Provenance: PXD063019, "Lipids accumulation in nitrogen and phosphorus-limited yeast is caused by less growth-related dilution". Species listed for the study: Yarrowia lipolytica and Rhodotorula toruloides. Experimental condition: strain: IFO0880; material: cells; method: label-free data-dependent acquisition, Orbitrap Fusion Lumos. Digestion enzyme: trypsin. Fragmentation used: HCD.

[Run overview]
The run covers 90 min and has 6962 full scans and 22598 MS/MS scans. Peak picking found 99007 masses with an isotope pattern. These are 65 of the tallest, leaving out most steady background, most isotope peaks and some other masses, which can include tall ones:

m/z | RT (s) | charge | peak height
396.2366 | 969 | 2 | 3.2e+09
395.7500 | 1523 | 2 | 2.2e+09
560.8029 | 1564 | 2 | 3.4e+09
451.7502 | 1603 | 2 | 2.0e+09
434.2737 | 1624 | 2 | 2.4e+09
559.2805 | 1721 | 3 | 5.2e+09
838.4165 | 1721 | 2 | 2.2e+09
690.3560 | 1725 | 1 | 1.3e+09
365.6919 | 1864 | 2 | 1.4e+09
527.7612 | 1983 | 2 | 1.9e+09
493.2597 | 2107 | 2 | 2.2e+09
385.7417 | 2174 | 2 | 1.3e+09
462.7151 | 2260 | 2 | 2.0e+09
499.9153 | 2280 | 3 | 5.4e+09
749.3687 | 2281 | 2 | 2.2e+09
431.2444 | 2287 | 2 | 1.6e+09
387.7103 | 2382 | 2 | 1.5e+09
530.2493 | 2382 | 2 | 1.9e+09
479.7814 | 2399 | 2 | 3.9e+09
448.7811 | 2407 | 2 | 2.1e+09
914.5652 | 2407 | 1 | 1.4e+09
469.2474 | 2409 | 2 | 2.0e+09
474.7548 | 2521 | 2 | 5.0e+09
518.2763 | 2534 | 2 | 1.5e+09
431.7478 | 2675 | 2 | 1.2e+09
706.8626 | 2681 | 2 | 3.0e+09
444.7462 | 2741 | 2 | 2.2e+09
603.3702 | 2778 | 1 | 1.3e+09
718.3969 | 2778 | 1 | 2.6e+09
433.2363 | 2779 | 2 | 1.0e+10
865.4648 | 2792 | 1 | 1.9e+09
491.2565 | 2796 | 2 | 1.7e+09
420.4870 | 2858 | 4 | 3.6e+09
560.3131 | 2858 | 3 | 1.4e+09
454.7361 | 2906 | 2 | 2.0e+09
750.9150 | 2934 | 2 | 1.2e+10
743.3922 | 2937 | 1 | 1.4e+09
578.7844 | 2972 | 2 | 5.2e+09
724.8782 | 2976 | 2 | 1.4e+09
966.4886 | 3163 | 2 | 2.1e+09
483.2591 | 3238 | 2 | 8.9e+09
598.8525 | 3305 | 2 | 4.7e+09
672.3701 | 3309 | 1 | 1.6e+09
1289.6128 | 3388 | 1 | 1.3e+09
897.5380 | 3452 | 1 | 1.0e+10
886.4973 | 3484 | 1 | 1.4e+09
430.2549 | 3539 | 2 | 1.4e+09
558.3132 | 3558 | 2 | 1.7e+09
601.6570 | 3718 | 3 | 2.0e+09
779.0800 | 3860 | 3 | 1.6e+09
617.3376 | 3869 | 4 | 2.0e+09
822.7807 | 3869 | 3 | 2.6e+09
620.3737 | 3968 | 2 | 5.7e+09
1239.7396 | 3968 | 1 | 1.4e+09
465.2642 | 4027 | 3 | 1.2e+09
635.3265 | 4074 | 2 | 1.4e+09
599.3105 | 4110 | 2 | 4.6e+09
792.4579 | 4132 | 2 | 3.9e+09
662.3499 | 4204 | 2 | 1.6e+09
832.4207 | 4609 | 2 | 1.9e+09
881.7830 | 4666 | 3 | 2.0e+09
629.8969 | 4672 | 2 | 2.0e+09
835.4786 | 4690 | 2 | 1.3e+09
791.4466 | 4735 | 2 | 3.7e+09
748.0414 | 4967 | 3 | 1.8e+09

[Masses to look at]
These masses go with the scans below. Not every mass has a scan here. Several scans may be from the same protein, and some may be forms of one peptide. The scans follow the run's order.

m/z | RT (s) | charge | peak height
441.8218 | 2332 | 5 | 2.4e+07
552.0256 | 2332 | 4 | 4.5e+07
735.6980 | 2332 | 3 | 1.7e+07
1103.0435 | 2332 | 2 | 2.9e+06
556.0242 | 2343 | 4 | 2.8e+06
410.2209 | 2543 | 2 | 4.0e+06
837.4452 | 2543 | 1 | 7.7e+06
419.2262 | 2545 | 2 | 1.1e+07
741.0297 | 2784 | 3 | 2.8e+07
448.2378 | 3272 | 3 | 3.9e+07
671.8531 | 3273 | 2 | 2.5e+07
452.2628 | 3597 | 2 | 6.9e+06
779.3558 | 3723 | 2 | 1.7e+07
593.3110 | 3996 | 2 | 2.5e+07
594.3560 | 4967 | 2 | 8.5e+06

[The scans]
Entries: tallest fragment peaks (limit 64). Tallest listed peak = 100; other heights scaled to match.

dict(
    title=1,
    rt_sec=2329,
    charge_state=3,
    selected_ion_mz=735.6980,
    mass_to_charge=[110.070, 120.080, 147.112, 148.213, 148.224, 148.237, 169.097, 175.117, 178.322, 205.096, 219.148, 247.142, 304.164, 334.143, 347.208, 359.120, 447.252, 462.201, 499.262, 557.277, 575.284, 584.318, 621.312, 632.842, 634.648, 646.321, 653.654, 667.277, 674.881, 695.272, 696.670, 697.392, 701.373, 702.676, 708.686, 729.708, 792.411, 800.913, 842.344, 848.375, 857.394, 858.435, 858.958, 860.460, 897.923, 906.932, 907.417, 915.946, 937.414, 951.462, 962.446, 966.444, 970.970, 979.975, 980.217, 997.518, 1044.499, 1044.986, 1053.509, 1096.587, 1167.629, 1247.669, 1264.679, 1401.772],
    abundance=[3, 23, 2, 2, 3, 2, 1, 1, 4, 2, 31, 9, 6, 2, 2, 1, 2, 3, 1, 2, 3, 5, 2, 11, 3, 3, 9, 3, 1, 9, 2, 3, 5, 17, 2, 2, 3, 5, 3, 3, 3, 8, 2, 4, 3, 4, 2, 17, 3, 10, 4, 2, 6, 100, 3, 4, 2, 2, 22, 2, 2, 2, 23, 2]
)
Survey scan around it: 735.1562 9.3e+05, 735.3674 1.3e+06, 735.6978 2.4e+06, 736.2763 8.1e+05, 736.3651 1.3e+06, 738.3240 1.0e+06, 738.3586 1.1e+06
Assignment: VFGADDQAHPAVHYLHNSVK
ID confidence: confident
From: Sulfate adenylyltransferase (MET3, A0A061AY81)
Annotated peaks:
y18++: 979.975
a2: 219.148
y11: 1264.679
imm. F: 120.080
y19++: 1053.509
y19+++: 702.676
y16++: 915.946
y11++: 632.842
y17++: 951.462
y18+++: 653.654
b2: 247.142
y15++: 858.435
b3: 304.164
y18-H2O++: 970.970
y12++: 701.373
y14++: 800.913
y5: 584.318
y8: 997.518
y16-H2O++: 906.932
y7: 860.460
y17+++: 634.648
b9-H2O++: 462.201
y14-NH3++: 792.411
imm. H: 110.070
y6: 697.392
y1: 147.112
y9: 1096.587
y19-H2O++: 1044.499
internal FG: 205.096
y4: 447.252
y10: 1167.629
y19-NH3++: 1044.986
y8++: 499.262
internal DDQ: 359.120
internal PA: 169.097

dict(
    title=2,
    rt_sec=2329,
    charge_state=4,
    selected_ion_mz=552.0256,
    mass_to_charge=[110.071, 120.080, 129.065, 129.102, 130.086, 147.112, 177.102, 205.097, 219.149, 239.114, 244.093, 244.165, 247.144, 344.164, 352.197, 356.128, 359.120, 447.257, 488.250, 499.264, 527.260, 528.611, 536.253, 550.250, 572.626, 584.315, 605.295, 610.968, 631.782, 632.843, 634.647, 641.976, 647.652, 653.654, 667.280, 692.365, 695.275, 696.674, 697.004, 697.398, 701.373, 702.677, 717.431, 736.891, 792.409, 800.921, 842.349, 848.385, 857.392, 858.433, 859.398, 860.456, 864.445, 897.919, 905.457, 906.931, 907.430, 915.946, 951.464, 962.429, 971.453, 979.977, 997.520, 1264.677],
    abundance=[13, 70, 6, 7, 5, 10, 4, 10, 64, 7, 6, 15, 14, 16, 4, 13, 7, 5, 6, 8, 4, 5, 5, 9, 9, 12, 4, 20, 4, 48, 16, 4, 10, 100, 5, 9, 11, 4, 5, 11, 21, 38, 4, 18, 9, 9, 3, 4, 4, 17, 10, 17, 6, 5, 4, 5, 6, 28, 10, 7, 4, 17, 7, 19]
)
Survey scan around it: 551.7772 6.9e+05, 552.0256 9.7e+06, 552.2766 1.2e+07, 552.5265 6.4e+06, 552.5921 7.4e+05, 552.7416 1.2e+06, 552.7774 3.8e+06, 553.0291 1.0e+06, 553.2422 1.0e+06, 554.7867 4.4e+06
The same neutral mass as scan 1, at another charge and at about the same time. Shared peaks include that scan's y14++, y15++, y16++, y17++, y17+++, y18++, y18+++ and y19+++.
Assignment: VFGADDQAHPAVHYLHNSVK
ID confidence: confident
From: Sulfate adenylyltransferase (MET3, A0A061AY81)
Annotated peaks:
y18+++: 653.654
imm. F: 120.080
a2: 219.149
y11++: 632.843
y19+++: 702.677
y16++: 915.946
y12++: 701.373
y16+++: 610.968
y11: 1264.677
y13++: 736.891
y15++: 858.433
y7: 860.456
y18++: 979.977
y17+++: 634.647
b2: 247.144
imm. H: 110.071
y5: 584.315
y6: 697.398
y17++: 951.464
y1: 147.112
internal FG: 205.097
y15+++: 572.626
y12-H2O++: 692.365
y14++: 800.921
y14-NH3++: 792.409
y8++: 499.264
y1-H2O: 129.102
y8: 997.520
internal DDQ: 359.120
internal DQ: 244.093
internal GA: 129.065
y16-NH3++: 907.430
y4: 447.257
y1-NH3: 130.086
y19++++: 527.260
b18-H2O++: 971.453
internal FG-CO: 177.102

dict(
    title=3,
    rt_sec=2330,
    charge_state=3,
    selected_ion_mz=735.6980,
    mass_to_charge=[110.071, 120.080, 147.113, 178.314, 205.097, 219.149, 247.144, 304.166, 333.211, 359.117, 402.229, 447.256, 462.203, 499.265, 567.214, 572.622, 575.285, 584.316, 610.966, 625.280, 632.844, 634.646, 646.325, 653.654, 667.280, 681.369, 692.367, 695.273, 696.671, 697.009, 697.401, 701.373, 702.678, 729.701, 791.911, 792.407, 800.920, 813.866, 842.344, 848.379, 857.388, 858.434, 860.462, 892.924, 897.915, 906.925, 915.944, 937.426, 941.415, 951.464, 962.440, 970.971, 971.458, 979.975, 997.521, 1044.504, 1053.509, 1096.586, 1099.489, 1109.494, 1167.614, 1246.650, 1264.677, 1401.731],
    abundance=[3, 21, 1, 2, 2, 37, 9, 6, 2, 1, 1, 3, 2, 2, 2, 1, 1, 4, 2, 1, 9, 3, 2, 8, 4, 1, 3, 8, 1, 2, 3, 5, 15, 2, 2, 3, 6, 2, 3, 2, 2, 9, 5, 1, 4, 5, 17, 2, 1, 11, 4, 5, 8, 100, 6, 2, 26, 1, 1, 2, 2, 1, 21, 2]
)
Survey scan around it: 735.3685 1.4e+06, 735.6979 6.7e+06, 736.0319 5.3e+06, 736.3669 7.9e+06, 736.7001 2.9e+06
The same precursor as scan 1 and at about the same time. Recurring here: that scan's y15++, y16++, y17++, y17+++, y18++, y18+++, y19++ and y19+++.
Assignment: VFGADDQAHPAVHYLHNSVK
ID confidence: confident
From: Sulfate adenylyltransferase (MET3, A0A061AY81)
Annotated peaks:
y18++: 979.975
a2: 219.149
y19++: 1053.509
imm. F: 120.080
y11: 1264.677
y16++: 915.944
y19+++: 702.678
y17++: 951.464
b2: 247.144
y15++: 858.434
y11++: 632.844
y18+++: 653.654
b18-H2O++: 971.458
y8: 997.521
b3: 304.166
y14++: 800.920
y18-H2O++: 970.971
y7: 860.462
y12++: 701.373
y5: 584.316
y17+++: 634.646
y4: 447.256
imm. H: 110.071
y14-NH3++: 792.407
y6: 697.401
y12-H2O++: 692.367
y12: 1401.731
internal FG: 205.097
y10: 1167.614
y8++: 499.265
b11: 1109.494
y14-H2O++: 791.911
b9-H2O++: 462.203
y3: 333.211
y19-H2O++: 1044.504
parent-H2O+++: 729.701
internal PAVHYL: 681.369
y9: 1096.586
internal DDQ: 359.117
y1: 147.113
b9: 941.415

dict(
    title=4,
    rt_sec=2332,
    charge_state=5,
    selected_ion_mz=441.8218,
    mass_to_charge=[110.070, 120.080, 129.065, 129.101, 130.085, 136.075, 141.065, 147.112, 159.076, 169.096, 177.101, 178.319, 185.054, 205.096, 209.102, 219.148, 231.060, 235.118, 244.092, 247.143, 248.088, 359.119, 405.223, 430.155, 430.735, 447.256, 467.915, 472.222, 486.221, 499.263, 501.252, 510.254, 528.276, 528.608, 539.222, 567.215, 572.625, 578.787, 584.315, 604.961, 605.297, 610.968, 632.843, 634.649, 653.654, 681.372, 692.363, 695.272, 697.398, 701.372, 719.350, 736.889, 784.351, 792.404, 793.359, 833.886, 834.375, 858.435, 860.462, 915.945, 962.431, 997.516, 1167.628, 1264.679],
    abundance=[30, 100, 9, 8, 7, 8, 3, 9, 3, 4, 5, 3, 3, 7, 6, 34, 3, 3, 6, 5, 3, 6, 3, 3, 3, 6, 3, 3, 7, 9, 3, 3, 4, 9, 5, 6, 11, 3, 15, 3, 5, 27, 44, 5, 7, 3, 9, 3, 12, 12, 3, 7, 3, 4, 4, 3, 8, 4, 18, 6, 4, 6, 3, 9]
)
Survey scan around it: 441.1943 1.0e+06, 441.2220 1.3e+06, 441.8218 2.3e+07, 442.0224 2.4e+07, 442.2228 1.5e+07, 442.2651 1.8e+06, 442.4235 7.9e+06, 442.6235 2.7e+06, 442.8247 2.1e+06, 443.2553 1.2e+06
The same neutral mass as scan 1, at another charge and at about the same time. Shared peaks include scan 1's y10, y11, y11++, y12++, y15++, y16++, y17+++ and y18+++.
Assignment: VFGADDQAHPAVHYLHNSVK
ID confidence: confident
From: Sulfate adenylyltransferase (MET3, A0A061AY81)
Annotated peaks:
imm. F: 120.080
y11++: 632.843
a2: 219.148
imm. H: 110.070
y16+++: 610.968
y7: 860.462
y5: 584.315
y6: 697.398
y12++: 701.372
y15+++: 572.625
y11: 1264.679
internal GA: 129.065
y1: 147.112
y8++: 499.263
y12-H2O++: 692.363
imm. Y: 136.075
y1-H2O: 129.101
y13++: 736.889
y18+++: 653.654
internal FG: 205.096
y1-NH3: 130.085
y16++: 915.945
y8: 997.516
internal AH: 209.102
internal DQ: 244.092
internal DDQ: 359.119
y4: 447.256
b2: 247.143
internal FG-CO: 177.101
y17+++: 634.649
internal PA: 169.096
y14-NH3++: 792.404
y15++: 858.435
y7++: 430.735
internal DD: 231.060
internal ADDQ: 430.155
internal HPAV: 405.223
y10: 1167.628
internal HP: 235.118
y12+++: 467.915
b5-H2O: 472.222
internal PAVHYL: 681.372

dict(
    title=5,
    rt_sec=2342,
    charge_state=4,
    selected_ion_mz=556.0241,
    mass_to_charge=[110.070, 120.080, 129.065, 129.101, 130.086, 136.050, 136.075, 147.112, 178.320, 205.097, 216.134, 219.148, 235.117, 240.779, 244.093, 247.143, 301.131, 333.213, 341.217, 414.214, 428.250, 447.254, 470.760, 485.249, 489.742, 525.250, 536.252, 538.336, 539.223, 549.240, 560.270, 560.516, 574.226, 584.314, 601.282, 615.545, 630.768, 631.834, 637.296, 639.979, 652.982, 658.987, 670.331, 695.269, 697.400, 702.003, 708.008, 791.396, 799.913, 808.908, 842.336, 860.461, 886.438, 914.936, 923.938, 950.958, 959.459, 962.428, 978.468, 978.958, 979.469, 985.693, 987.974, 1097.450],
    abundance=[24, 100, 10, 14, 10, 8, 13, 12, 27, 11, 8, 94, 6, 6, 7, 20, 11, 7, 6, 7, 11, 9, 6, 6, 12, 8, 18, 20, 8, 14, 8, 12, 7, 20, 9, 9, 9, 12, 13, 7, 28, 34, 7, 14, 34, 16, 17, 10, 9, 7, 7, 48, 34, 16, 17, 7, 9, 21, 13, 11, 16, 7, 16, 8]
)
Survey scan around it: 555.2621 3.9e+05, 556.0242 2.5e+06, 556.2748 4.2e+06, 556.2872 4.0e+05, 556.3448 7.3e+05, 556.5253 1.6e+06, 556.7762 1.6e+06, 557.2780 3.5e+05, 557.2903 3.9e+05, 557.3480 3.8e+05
Assignment: VFGADDQAHPAVH(+15.99)YLHNSVK
ID confidence: doubtful
Not ruled out: VFGADDQAH(+15.99)PAVHYLHNSVK - doubtful
Too few site-determining ions to place the modification firmly.
From: Sulfate adenylyltransferase (MET3, A0A061AY81), if the peptide is right
Annotated peaks, assuming the first:
imm. F: 120.080
a2: 219.148
y7: 860.461
y18+++: 658.987
y6: 697.400
imm. H: 110.070
b2: 247.143
y5: 584.314
y19+++: 708.008
y16++: 923.938
y18++: 987.974
y16-H2O++: 914.936
y1-H2O: 129.101
imm. Y: 136.075
y1: 147.112
y11-H2O++: 631.834
y18-H2O++: 978.958
internal FG: 205.097
internal GA: 129.065
y1-NH3: 130.086
y14-H2O++: 799.913
y17++: 959.459
y4: 447.254
y14++: 808.908
y17-NH3++: 950.958
y17+++: 639.979
internal YLH: 414.214
y3: 333.213
internal DQ: 244.093
internal HP: 235.117

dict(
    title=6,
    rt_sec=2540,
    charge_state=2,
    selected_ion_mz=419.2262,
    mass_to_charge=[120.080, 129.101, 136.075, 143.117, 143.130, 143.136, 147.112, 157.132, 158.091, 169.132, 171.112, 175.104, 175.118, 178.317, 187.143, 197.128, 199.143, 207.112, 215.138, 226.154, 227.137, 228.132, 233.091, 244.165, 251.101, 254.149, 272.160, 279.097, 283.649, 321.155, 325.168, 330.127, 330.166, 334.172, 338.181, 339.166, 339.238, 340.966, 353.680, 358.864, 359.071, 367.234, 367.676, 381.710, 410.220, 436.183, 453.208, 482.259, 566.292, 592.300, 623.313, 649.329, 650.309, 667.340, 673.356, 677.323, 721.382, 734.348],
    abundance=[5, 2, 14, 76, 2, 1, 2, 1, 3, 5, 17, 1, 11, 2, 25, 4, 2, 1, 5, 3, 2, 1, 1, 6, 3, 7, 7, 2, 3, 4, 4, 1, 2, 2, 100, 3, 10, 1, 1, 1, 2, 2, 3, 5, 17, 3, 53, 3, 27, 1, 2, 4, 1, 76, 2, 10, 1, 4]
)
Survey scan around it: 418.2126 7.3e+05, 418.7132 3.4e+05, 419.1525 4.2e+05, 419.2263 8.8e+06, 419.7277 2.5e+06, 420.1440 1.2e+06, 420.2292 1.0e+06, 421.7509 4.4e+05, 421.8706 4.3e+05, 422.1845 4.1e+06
Assignment: GLTIDYR
ID confidence: fairly confident
From: Histone acetyltransferase type B catalytic subunit (FGENESH: predicted gene_7.221, A0A0K3CHL3)
Annotated peaks:
y2: 338.181
a2: 143.117
y5: 667.340
y3: 453.208
y4: 566.292
internal LT-CO: 187.143
parent-H2O++: 410.220
b2: 171.112
imm. Y: 136.075
y1: 175.118
b3-H2O: 254.149
b3: 272.160
a3: 244.165
internal LT: 215.138
y6-H2O++: 381.710
internal LT-H2O: 197.128
y5-H2O++: 325.168
y2-NH3: 321.155
y5-H2O: 649.329
b5-H2O: 482.259
y4++: 283.649
y1-NH3: 158.091
internal DY-CO: 251.101
y3-NH3: 436.183
internal TID: 330.166
b4-H2O: 367.234
internal DY: 279.097
y5++: 334.172
y5-NH3: 650.309

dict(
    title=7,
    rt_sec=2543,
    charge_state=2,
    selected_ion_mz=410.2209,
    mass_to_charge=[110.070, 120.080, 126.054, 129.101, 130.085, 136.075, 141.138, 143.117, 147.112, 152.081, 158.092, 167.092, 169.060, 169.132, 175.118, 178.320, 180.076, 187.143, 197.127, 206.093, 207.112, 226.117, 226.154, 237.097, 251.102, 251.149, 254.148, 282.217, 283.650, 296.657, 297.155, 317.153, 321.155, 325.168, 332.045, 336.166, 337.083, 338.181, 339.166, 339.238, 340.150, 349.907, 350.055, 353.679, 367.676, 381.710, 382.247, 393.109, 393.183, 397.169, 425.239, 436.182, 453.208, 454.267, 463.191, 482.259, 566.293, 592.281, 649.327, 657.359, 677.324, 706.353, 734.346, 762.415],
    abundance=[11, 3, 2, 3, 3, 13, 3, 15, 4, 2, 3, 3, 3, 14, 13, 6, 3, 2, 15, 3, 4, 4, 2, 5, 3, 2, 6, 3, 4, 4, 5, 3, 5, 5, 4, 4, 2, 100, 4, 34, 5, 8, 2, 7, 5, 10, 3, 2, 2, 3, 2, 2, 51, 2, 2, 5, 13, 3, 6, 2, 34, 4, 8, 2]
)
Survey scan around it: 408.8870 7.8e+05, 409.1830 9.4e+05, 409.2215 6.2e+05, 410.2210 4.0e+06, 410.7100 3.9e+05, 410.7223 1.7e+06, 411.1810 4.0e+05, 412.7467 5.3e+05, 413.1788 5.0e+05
Relative to scan 6, this peptide measures about 18.01 Da lighter. The peaks in common include scan 6's y1, y2, y3, y4 and y4++. Moved by the same mass, divided by the ion's charge: that scan's b3 to 254.148, y5 to 649.327, y5++ to 325.168.
Assignment: GLT(-18.01)IDYR
ID confidence: fairly confident
From: Histone acetyltransferase type B catalytic subunit (FGENESH: predicted gene_7.221, A0A0K3CHL3)
Annotated peaks:
y2: 338.181
y3: 453.208
internal LT(-18.01): 197.127
a2: 143.117
internal LT(-18.01)-CO: 169.132
y1: 175.118
y4: 566.293
imm. Y: 136.075
y6++: 381.710
y5: 649.327
b3: 254.148
y5++: 325.168
y2-NH3: 321.155
b5: 482.259
y4++: 283.650
y1-NH3: 158.092
a3: 226.154
y6: 762.415
y3-NH3: 436.182
a5: 454.267
internal LT(-18.01)ID: 425.239

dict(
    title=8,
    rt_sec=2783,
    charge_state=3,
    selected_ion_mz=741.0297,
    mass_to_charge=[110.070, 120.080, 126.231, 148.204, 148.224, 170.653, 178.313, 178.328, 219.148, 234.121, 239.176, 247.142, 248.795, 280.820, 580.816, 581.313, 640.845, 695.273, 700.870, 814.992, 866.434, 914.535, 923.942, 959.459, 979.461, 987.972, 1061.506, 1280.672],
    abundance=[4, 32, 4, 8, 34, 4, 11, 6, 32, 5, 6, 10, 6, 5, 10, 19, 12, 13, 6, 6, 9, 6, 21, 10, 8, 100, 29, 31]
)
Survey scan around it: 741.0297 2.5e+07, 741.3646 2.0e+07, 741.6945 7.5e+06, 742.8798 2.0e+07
Assignment: VFGADDQAHPAVH(+15.99)YLHNSVK
ID confidence: doubtful
Not ruled out: VFGADDQAHPAVHYLH(+15.99)NSVK - doubtful
Too few site-determining ions to place the modification firmly.
From: Sulfate adenylyltransferase (MET3, A0A061AY81), if the peptide is right
Annotated peaks, assuming the first:
y18++: 987.972
a2: 219.148
imm. F: 120.080
y11: 1280.672
y19++: 1061.506
y16++: 923.942
y11++: 640.845
b2: 247.142
y17++: 959.459
y15++: 866.434
b18-H2O++: 979.461
imm. H: 110.070

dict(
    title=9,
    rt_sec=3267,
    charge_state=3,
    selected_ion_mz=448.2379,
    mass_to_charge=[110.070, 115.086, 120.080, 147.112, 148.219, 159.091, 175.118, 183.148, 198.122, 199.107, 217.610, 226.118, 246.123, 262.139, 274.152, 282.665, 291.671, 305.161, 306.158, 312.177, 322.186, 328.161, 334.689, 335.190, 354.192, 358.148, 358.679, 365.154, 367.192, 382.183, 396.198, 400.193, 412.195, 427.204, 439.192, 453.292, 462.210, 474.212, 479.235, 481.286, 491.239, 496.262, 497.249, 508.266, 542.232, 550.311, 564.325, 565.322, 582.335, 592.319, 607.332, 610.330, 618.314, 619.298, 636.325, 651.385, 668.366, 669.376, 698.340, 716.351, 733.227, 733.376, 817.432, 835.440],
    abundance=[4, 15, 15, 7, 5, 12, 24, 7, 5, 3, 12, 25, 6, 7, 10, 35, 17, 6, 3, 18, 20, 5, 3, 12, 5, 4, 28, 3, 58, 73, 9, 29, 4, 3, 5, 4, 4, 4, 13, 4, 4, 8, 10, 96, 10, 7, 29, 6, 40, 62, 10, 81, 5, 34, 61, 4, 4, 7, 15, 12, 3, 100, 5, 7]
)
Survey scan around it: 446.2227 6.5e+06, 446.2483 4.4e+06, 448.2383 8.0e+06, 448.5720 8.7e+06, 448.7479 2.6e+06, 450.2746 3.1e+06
Assignment: Q(+0.98)NRPIPQWFR
ID confidence: confident
From: Large ribosomal subunit protein eL39 (AAT19DRAFT_13551, A0A2T0ABY9)
Annotated peaks:
y5: 733.376
y3: 508.266
b5: 610.330
b3-H2O: 382.183
b5-H2O: 592.319
y4: 636.325
y5++: 367.192
a5: 582.335
y4-NH3: 619.298
b3: 400.193
y5-NH3++: 358.679
internal PQ: 226.118
y1: 175.118
y2: 322.186
imm. F: 120.080
b4-H2O: 479.235
imm. W: 159.091
y5-NH3: 716.351
y9++: 607.332
b4: 497.249
y8++: 550.311
b7: 835.440
y3-NH3++: 246.123
y2-NH3: 305.161
internal PQ-CO: 198.122
y4-H2O: 618.314
b7-H2O: 817.432
b6++: 354.192
y3-NH3: 491.239
internal NRPI: 481.286
internal PQW: 412.195
internal QWF: 462.210

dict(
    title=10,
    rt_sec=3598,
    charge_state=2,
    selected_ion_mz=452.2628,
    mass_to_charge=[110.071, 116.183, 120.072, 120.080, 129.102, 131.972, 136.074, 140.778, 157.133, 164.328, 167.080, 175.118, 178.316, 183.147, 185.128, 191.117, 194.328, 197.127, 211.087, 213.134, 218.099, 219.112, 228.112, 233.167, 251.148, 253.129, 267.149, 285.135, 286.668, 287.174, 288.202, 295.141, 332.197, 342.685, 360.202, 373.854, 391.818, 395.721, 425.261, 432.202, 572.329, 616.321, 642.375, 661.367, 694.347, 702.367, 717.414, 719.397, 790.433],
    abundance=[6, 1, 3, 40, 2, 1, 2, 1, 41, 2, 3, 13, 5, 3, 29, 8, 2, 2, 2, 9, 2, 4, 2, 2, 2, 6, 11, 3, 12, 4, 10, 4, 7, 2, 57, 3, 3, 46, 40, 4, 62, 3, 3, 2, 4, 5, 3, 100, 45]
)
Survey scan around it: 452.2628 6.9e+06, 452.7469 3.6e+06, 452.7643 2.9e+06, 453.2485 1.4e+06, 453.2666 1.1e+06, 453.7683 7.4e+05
Assignment: LAFFHLR
ID confidence: confident
From: Short-chain dehydrogenase/reductase SDR family protein (FGENESH: predicted gene_1.637, A0A0K3CCB9)
Annotated peaks:
y5: 719.397
y4: 572.329
y5++: 360.202
y6++: 395.721
y6: 790.433
a2: 157.133
y3: 425.261
imm. F: 120.080
b2: 185.128
y1: 175.118
y4++: 286.668
internal FF-CO: 267.149
y2: 288.202
internal AF-CO: 191.117
b3: 332.197
imm. H: 110.071
y5-NH3: 702.367
internal FF: 295.141
internal AF: 219.112
internal FFH: 432.202
internal FH: 285.135
b5: 616.321
internal HL: 251.148

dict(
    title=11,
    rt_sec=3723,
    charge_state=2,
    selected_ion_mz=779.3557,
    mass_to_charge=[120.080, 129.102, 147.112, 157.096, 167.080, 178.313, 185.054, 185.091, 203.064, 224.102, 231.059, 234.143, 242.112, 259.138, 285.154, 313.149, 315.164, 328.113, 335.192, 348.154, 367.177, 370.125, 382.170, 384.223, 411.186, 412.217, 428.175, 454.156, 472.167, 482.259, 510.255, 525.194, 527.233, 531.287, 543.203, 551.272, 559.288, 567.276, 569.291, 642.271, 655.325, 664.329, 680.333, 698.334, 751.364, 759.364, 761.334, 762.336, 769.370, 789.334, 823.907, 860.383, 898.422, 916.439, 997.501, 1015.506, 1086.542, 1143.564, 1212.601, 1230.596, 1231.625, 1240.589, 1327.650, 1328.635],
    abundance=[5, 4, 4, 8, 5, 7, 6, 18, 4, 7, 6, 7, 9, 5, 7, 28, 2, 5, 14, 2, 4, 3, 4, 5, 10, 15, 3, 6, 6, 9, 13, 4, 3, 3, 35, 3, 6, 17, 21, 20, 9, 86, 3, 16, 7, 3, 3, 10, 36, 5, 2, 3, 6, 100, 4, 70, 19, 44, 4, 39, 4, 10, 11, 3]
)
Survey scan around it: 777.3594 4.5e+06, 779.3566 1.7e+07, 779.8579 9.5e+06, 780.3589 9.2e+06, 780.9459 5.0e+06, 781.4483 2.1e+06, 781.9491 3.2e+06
Assignment: DDPSGAVFAESFTSK
ID confidence: confident
From: 1-phosphatidylinositol 4-kinase (AAT19DRAFT_9782, A0A2T0A0X7)
Annotated peaks:
y8: 916.439
y13++: 664.329
y9: 1015.506
y11: 1143.564
y12: 1230.596
y7: 769.370
b6: 543.203
internal PSGA: 313.149
y5: 569.291
b7: 642.271
y10: 1086.542
internal PS: 185.091
y6: 698.334
internal PSGAV: 412.217
y3: 335.192
y13: 1327.650
y13-H2O++: 655.325
y4: 482.259
internal PSG: 242.112
internal PS-CO: 157.096
internal PSG-H2O: 224.102
y2: 234.143
y7-H2O: 751.364
internal PSGAVF: 559.288
y8-H2O: 898.422
b5: 472.167
b2: 231.059
b5-H2O: 454.156
internal PS-H2O: 167.080
b3: 328.113
b8: 789.334
imm. F: 120.080
y9-H2O: 997.501
b6-H2O: 525.194
a2: 203.064
y1-H2O: 129.102
y1: 147.112
b9: 860.383
internal SGAV: 315.164
internal FAE: 348.154

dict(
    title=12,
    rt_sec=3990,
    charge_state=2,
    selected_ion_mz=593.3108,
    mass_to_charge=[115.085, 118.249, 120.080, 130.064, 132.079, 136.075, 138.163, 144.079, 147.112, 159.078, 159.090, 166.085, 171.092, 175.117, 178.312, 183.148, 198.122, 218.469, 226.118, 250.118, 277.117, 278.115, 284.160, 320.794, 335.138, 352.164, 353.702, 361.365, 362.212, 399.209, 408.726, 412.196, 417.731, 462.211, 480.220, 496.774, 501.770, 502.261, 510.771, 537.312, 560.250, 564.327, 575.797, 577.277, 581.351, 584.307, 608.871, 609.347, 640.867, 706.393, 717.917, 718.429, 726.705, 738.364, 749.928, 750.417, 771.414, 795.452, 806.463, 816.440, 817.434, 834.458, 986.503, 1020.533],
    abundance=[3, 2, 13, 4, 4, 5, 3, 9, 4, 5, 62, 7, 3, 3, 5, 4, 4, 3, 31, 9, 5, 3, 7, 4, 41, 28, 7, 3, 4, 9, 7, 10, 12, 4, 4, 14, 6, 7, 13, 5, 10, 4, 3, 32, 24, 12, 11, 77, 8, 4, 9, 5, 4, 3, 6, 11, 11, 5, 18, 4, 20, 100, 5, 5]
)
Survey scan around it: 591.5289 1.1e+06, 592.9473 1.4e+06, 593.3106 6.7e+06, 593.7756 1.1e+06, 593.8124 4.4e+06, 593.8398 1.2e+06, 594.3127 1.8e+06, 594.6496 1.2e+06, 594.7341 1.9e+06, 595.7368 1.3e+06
Assignment: QNRPIPQWF
ID confidence: confident
From: Large ribosomal subunit protein eL39 (AAT19DRAFT_13551, A0A2T0ABY9)
Annotated peaks:
b7: 834.458
b5: 609.347
imm. W: 159.090
y4: 577.277
internal PQ: 226.118
y2: 352.164
a5: 581.351
b7-NH3: 817.434
a7: 806.463
imm. F: 120.080
b8++: 510.771
parent-H2O++: 584.307
b7++: 417.731
internal PQW: 412.196
y4-NH3: 560.250
b3: 399.209
b8-NH3++: 502.261
b6++: 353.702
y1: 166.085
b7-H2O++: 408.726
b8-H2O++: 501.770
b8: 1020.533
b7-H2O: 816.440
b6: 706.393
y3: 480.220
y3-H2O: 462.211
internal PQ-CO: 198.122

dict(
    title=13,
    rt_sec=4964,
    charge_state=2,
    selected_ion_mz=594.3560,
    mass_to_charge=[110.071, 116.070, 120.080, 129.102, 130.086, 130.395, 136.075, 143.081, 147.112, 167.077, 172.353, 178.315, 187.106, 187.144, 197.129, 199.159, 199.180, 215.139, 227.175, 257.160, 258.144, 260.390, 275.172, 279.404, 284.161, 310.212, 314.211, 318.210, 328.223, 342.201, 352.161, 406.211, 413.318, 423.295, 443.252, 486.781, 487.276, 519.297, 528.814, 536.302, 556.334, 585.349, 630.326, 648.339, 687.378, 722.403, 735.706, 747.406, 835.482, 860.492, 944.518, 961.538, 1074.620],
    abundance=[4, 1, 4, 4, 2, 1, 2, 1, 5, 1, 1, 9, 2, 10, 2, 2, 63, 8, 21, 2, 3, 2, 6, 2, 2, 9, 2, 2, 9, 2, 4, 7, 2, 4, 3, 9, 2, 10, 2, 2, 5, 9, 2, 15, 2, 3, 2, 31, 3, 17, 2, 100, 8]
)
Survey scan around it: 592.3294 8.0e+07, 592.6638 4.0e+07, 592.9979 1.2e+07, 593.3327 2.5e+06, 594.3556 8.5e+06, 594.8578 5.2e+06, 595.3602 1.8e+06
Assignment: IITLVELMQK
ID confidence: confident
From: 1-phosphatidylinositol 4-kinase (AAT19DRAFT_9782, A0A2T0A0X7)
Annotated peaks:
y8: 961.538
a2: 199.180
y6: 747.406
b2: 227.175
y7: 860.492
y5: 648.339
internal IT-CO: 187.144
y4: 519.297
b3: 328.223
b3-H2O: 310.212
parent-H2O++: 585.349
y9: 1074.620
internal IT: 215.139
y3: 406.211
y2: 275.172
y1: 147.112
b4-H2O: 423.295
y1-H2O: 129.102
y2-NH3: 258.144
internal TLVE: 443.252
y5-H2O: 630.326
y8-NH3: 944.518
y9-H2O++: 528.814
y2-H2O: 257.160
internal IT-H2O: 197.129
internal LVE: 342.201
y1-NH3: 130.086

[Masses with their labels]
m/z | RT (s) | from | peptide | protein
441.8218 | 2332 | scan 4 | VFGADDQAHPAVHYLHNSVK | MET3
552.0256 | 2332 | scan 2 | VFGADDQAHPAVHYLHNSVK | MET3
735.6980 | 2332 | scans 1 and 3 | VFGADDQAHPAVHYLHNSVK | MET3
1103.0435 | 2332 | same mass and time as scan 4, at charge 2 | VFGADDQAHPAVHYLHNSVK | MET3
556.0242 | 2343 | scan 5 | VFGADDQAHPAVH(+15.99)YLHNSVK (only a guess) | MET3, if the peptide is right
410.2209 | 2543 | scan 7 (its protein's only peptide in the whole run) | GLT(-18.01)IDYR | Histone acetyltransferase type B catalytic subunit (A0A0K3CHL3) (rests on one peptide)
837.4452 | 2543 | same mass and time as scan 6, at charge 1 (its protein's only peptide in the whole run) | GLTIDYR | Histone acetyltransferase type B catalytic subunit (A0A0K3CHL3) (rests on one peptide)
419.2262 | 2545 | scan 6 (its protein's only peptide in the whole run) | GLTIDYR | Histone acetyltransferase type B catalytic subunit (A0A0K3CHL3) (rests on one peptide)
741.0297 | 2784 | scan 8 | VFGADDQAHPAVH(+15.99)YLHNSVK (only a guess) | MET3, if the peptide is right
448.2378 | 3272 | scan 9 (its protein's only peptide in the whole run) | Q(+0.98)NRPIPQWFR | Large ribosomal subunit protein eL39 (A0A2T0ABY9) (rests on one peptide)
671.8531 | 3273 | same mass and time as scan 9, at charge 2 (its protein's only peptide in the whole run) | Q(+0.98)NRPIPQWFR | Large ribosomal subunit protein eL39 (A0A2T0ABY9) (rests on one peptide)
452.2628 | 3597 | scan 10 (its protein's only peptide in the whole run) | LAFFHLR | Short-chain dehydrogenase/reductase SDR family protein (A0A0K3CCB9) (rests on one peptide)
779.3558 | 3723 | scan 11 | DDPSGAVFAESFTSK | 1-phosphatidylinositol 4-kinase (A0A2T0A0X7)
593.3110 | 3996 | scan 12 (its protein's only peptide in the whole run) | QNRPIPQWF | Large ribosomal subunit protein eL39 (A0A2T0ABY9) (rests on one peptide)
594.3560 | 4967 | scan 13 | IITLVELMQK | 1-phosphatidylinositol 4-kinase (A0A2T0A0X7)

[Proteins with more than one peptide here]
- Scans 9 and 12: 2 peptides of Large ribosomal subunit protein eL39 (AAT19DRAFT_13551, A0A2T0ABY9). These scans cover residues 19-28 of its 179 residues.
- Scans 11 and 13: 2 peptides of 1-phosphatidylinositol 4-kinase (AAT19DRAFT_9782, A0A2T0A0X7). These scans cover residues 965-979 and 1199-1208 of its 1270 residues.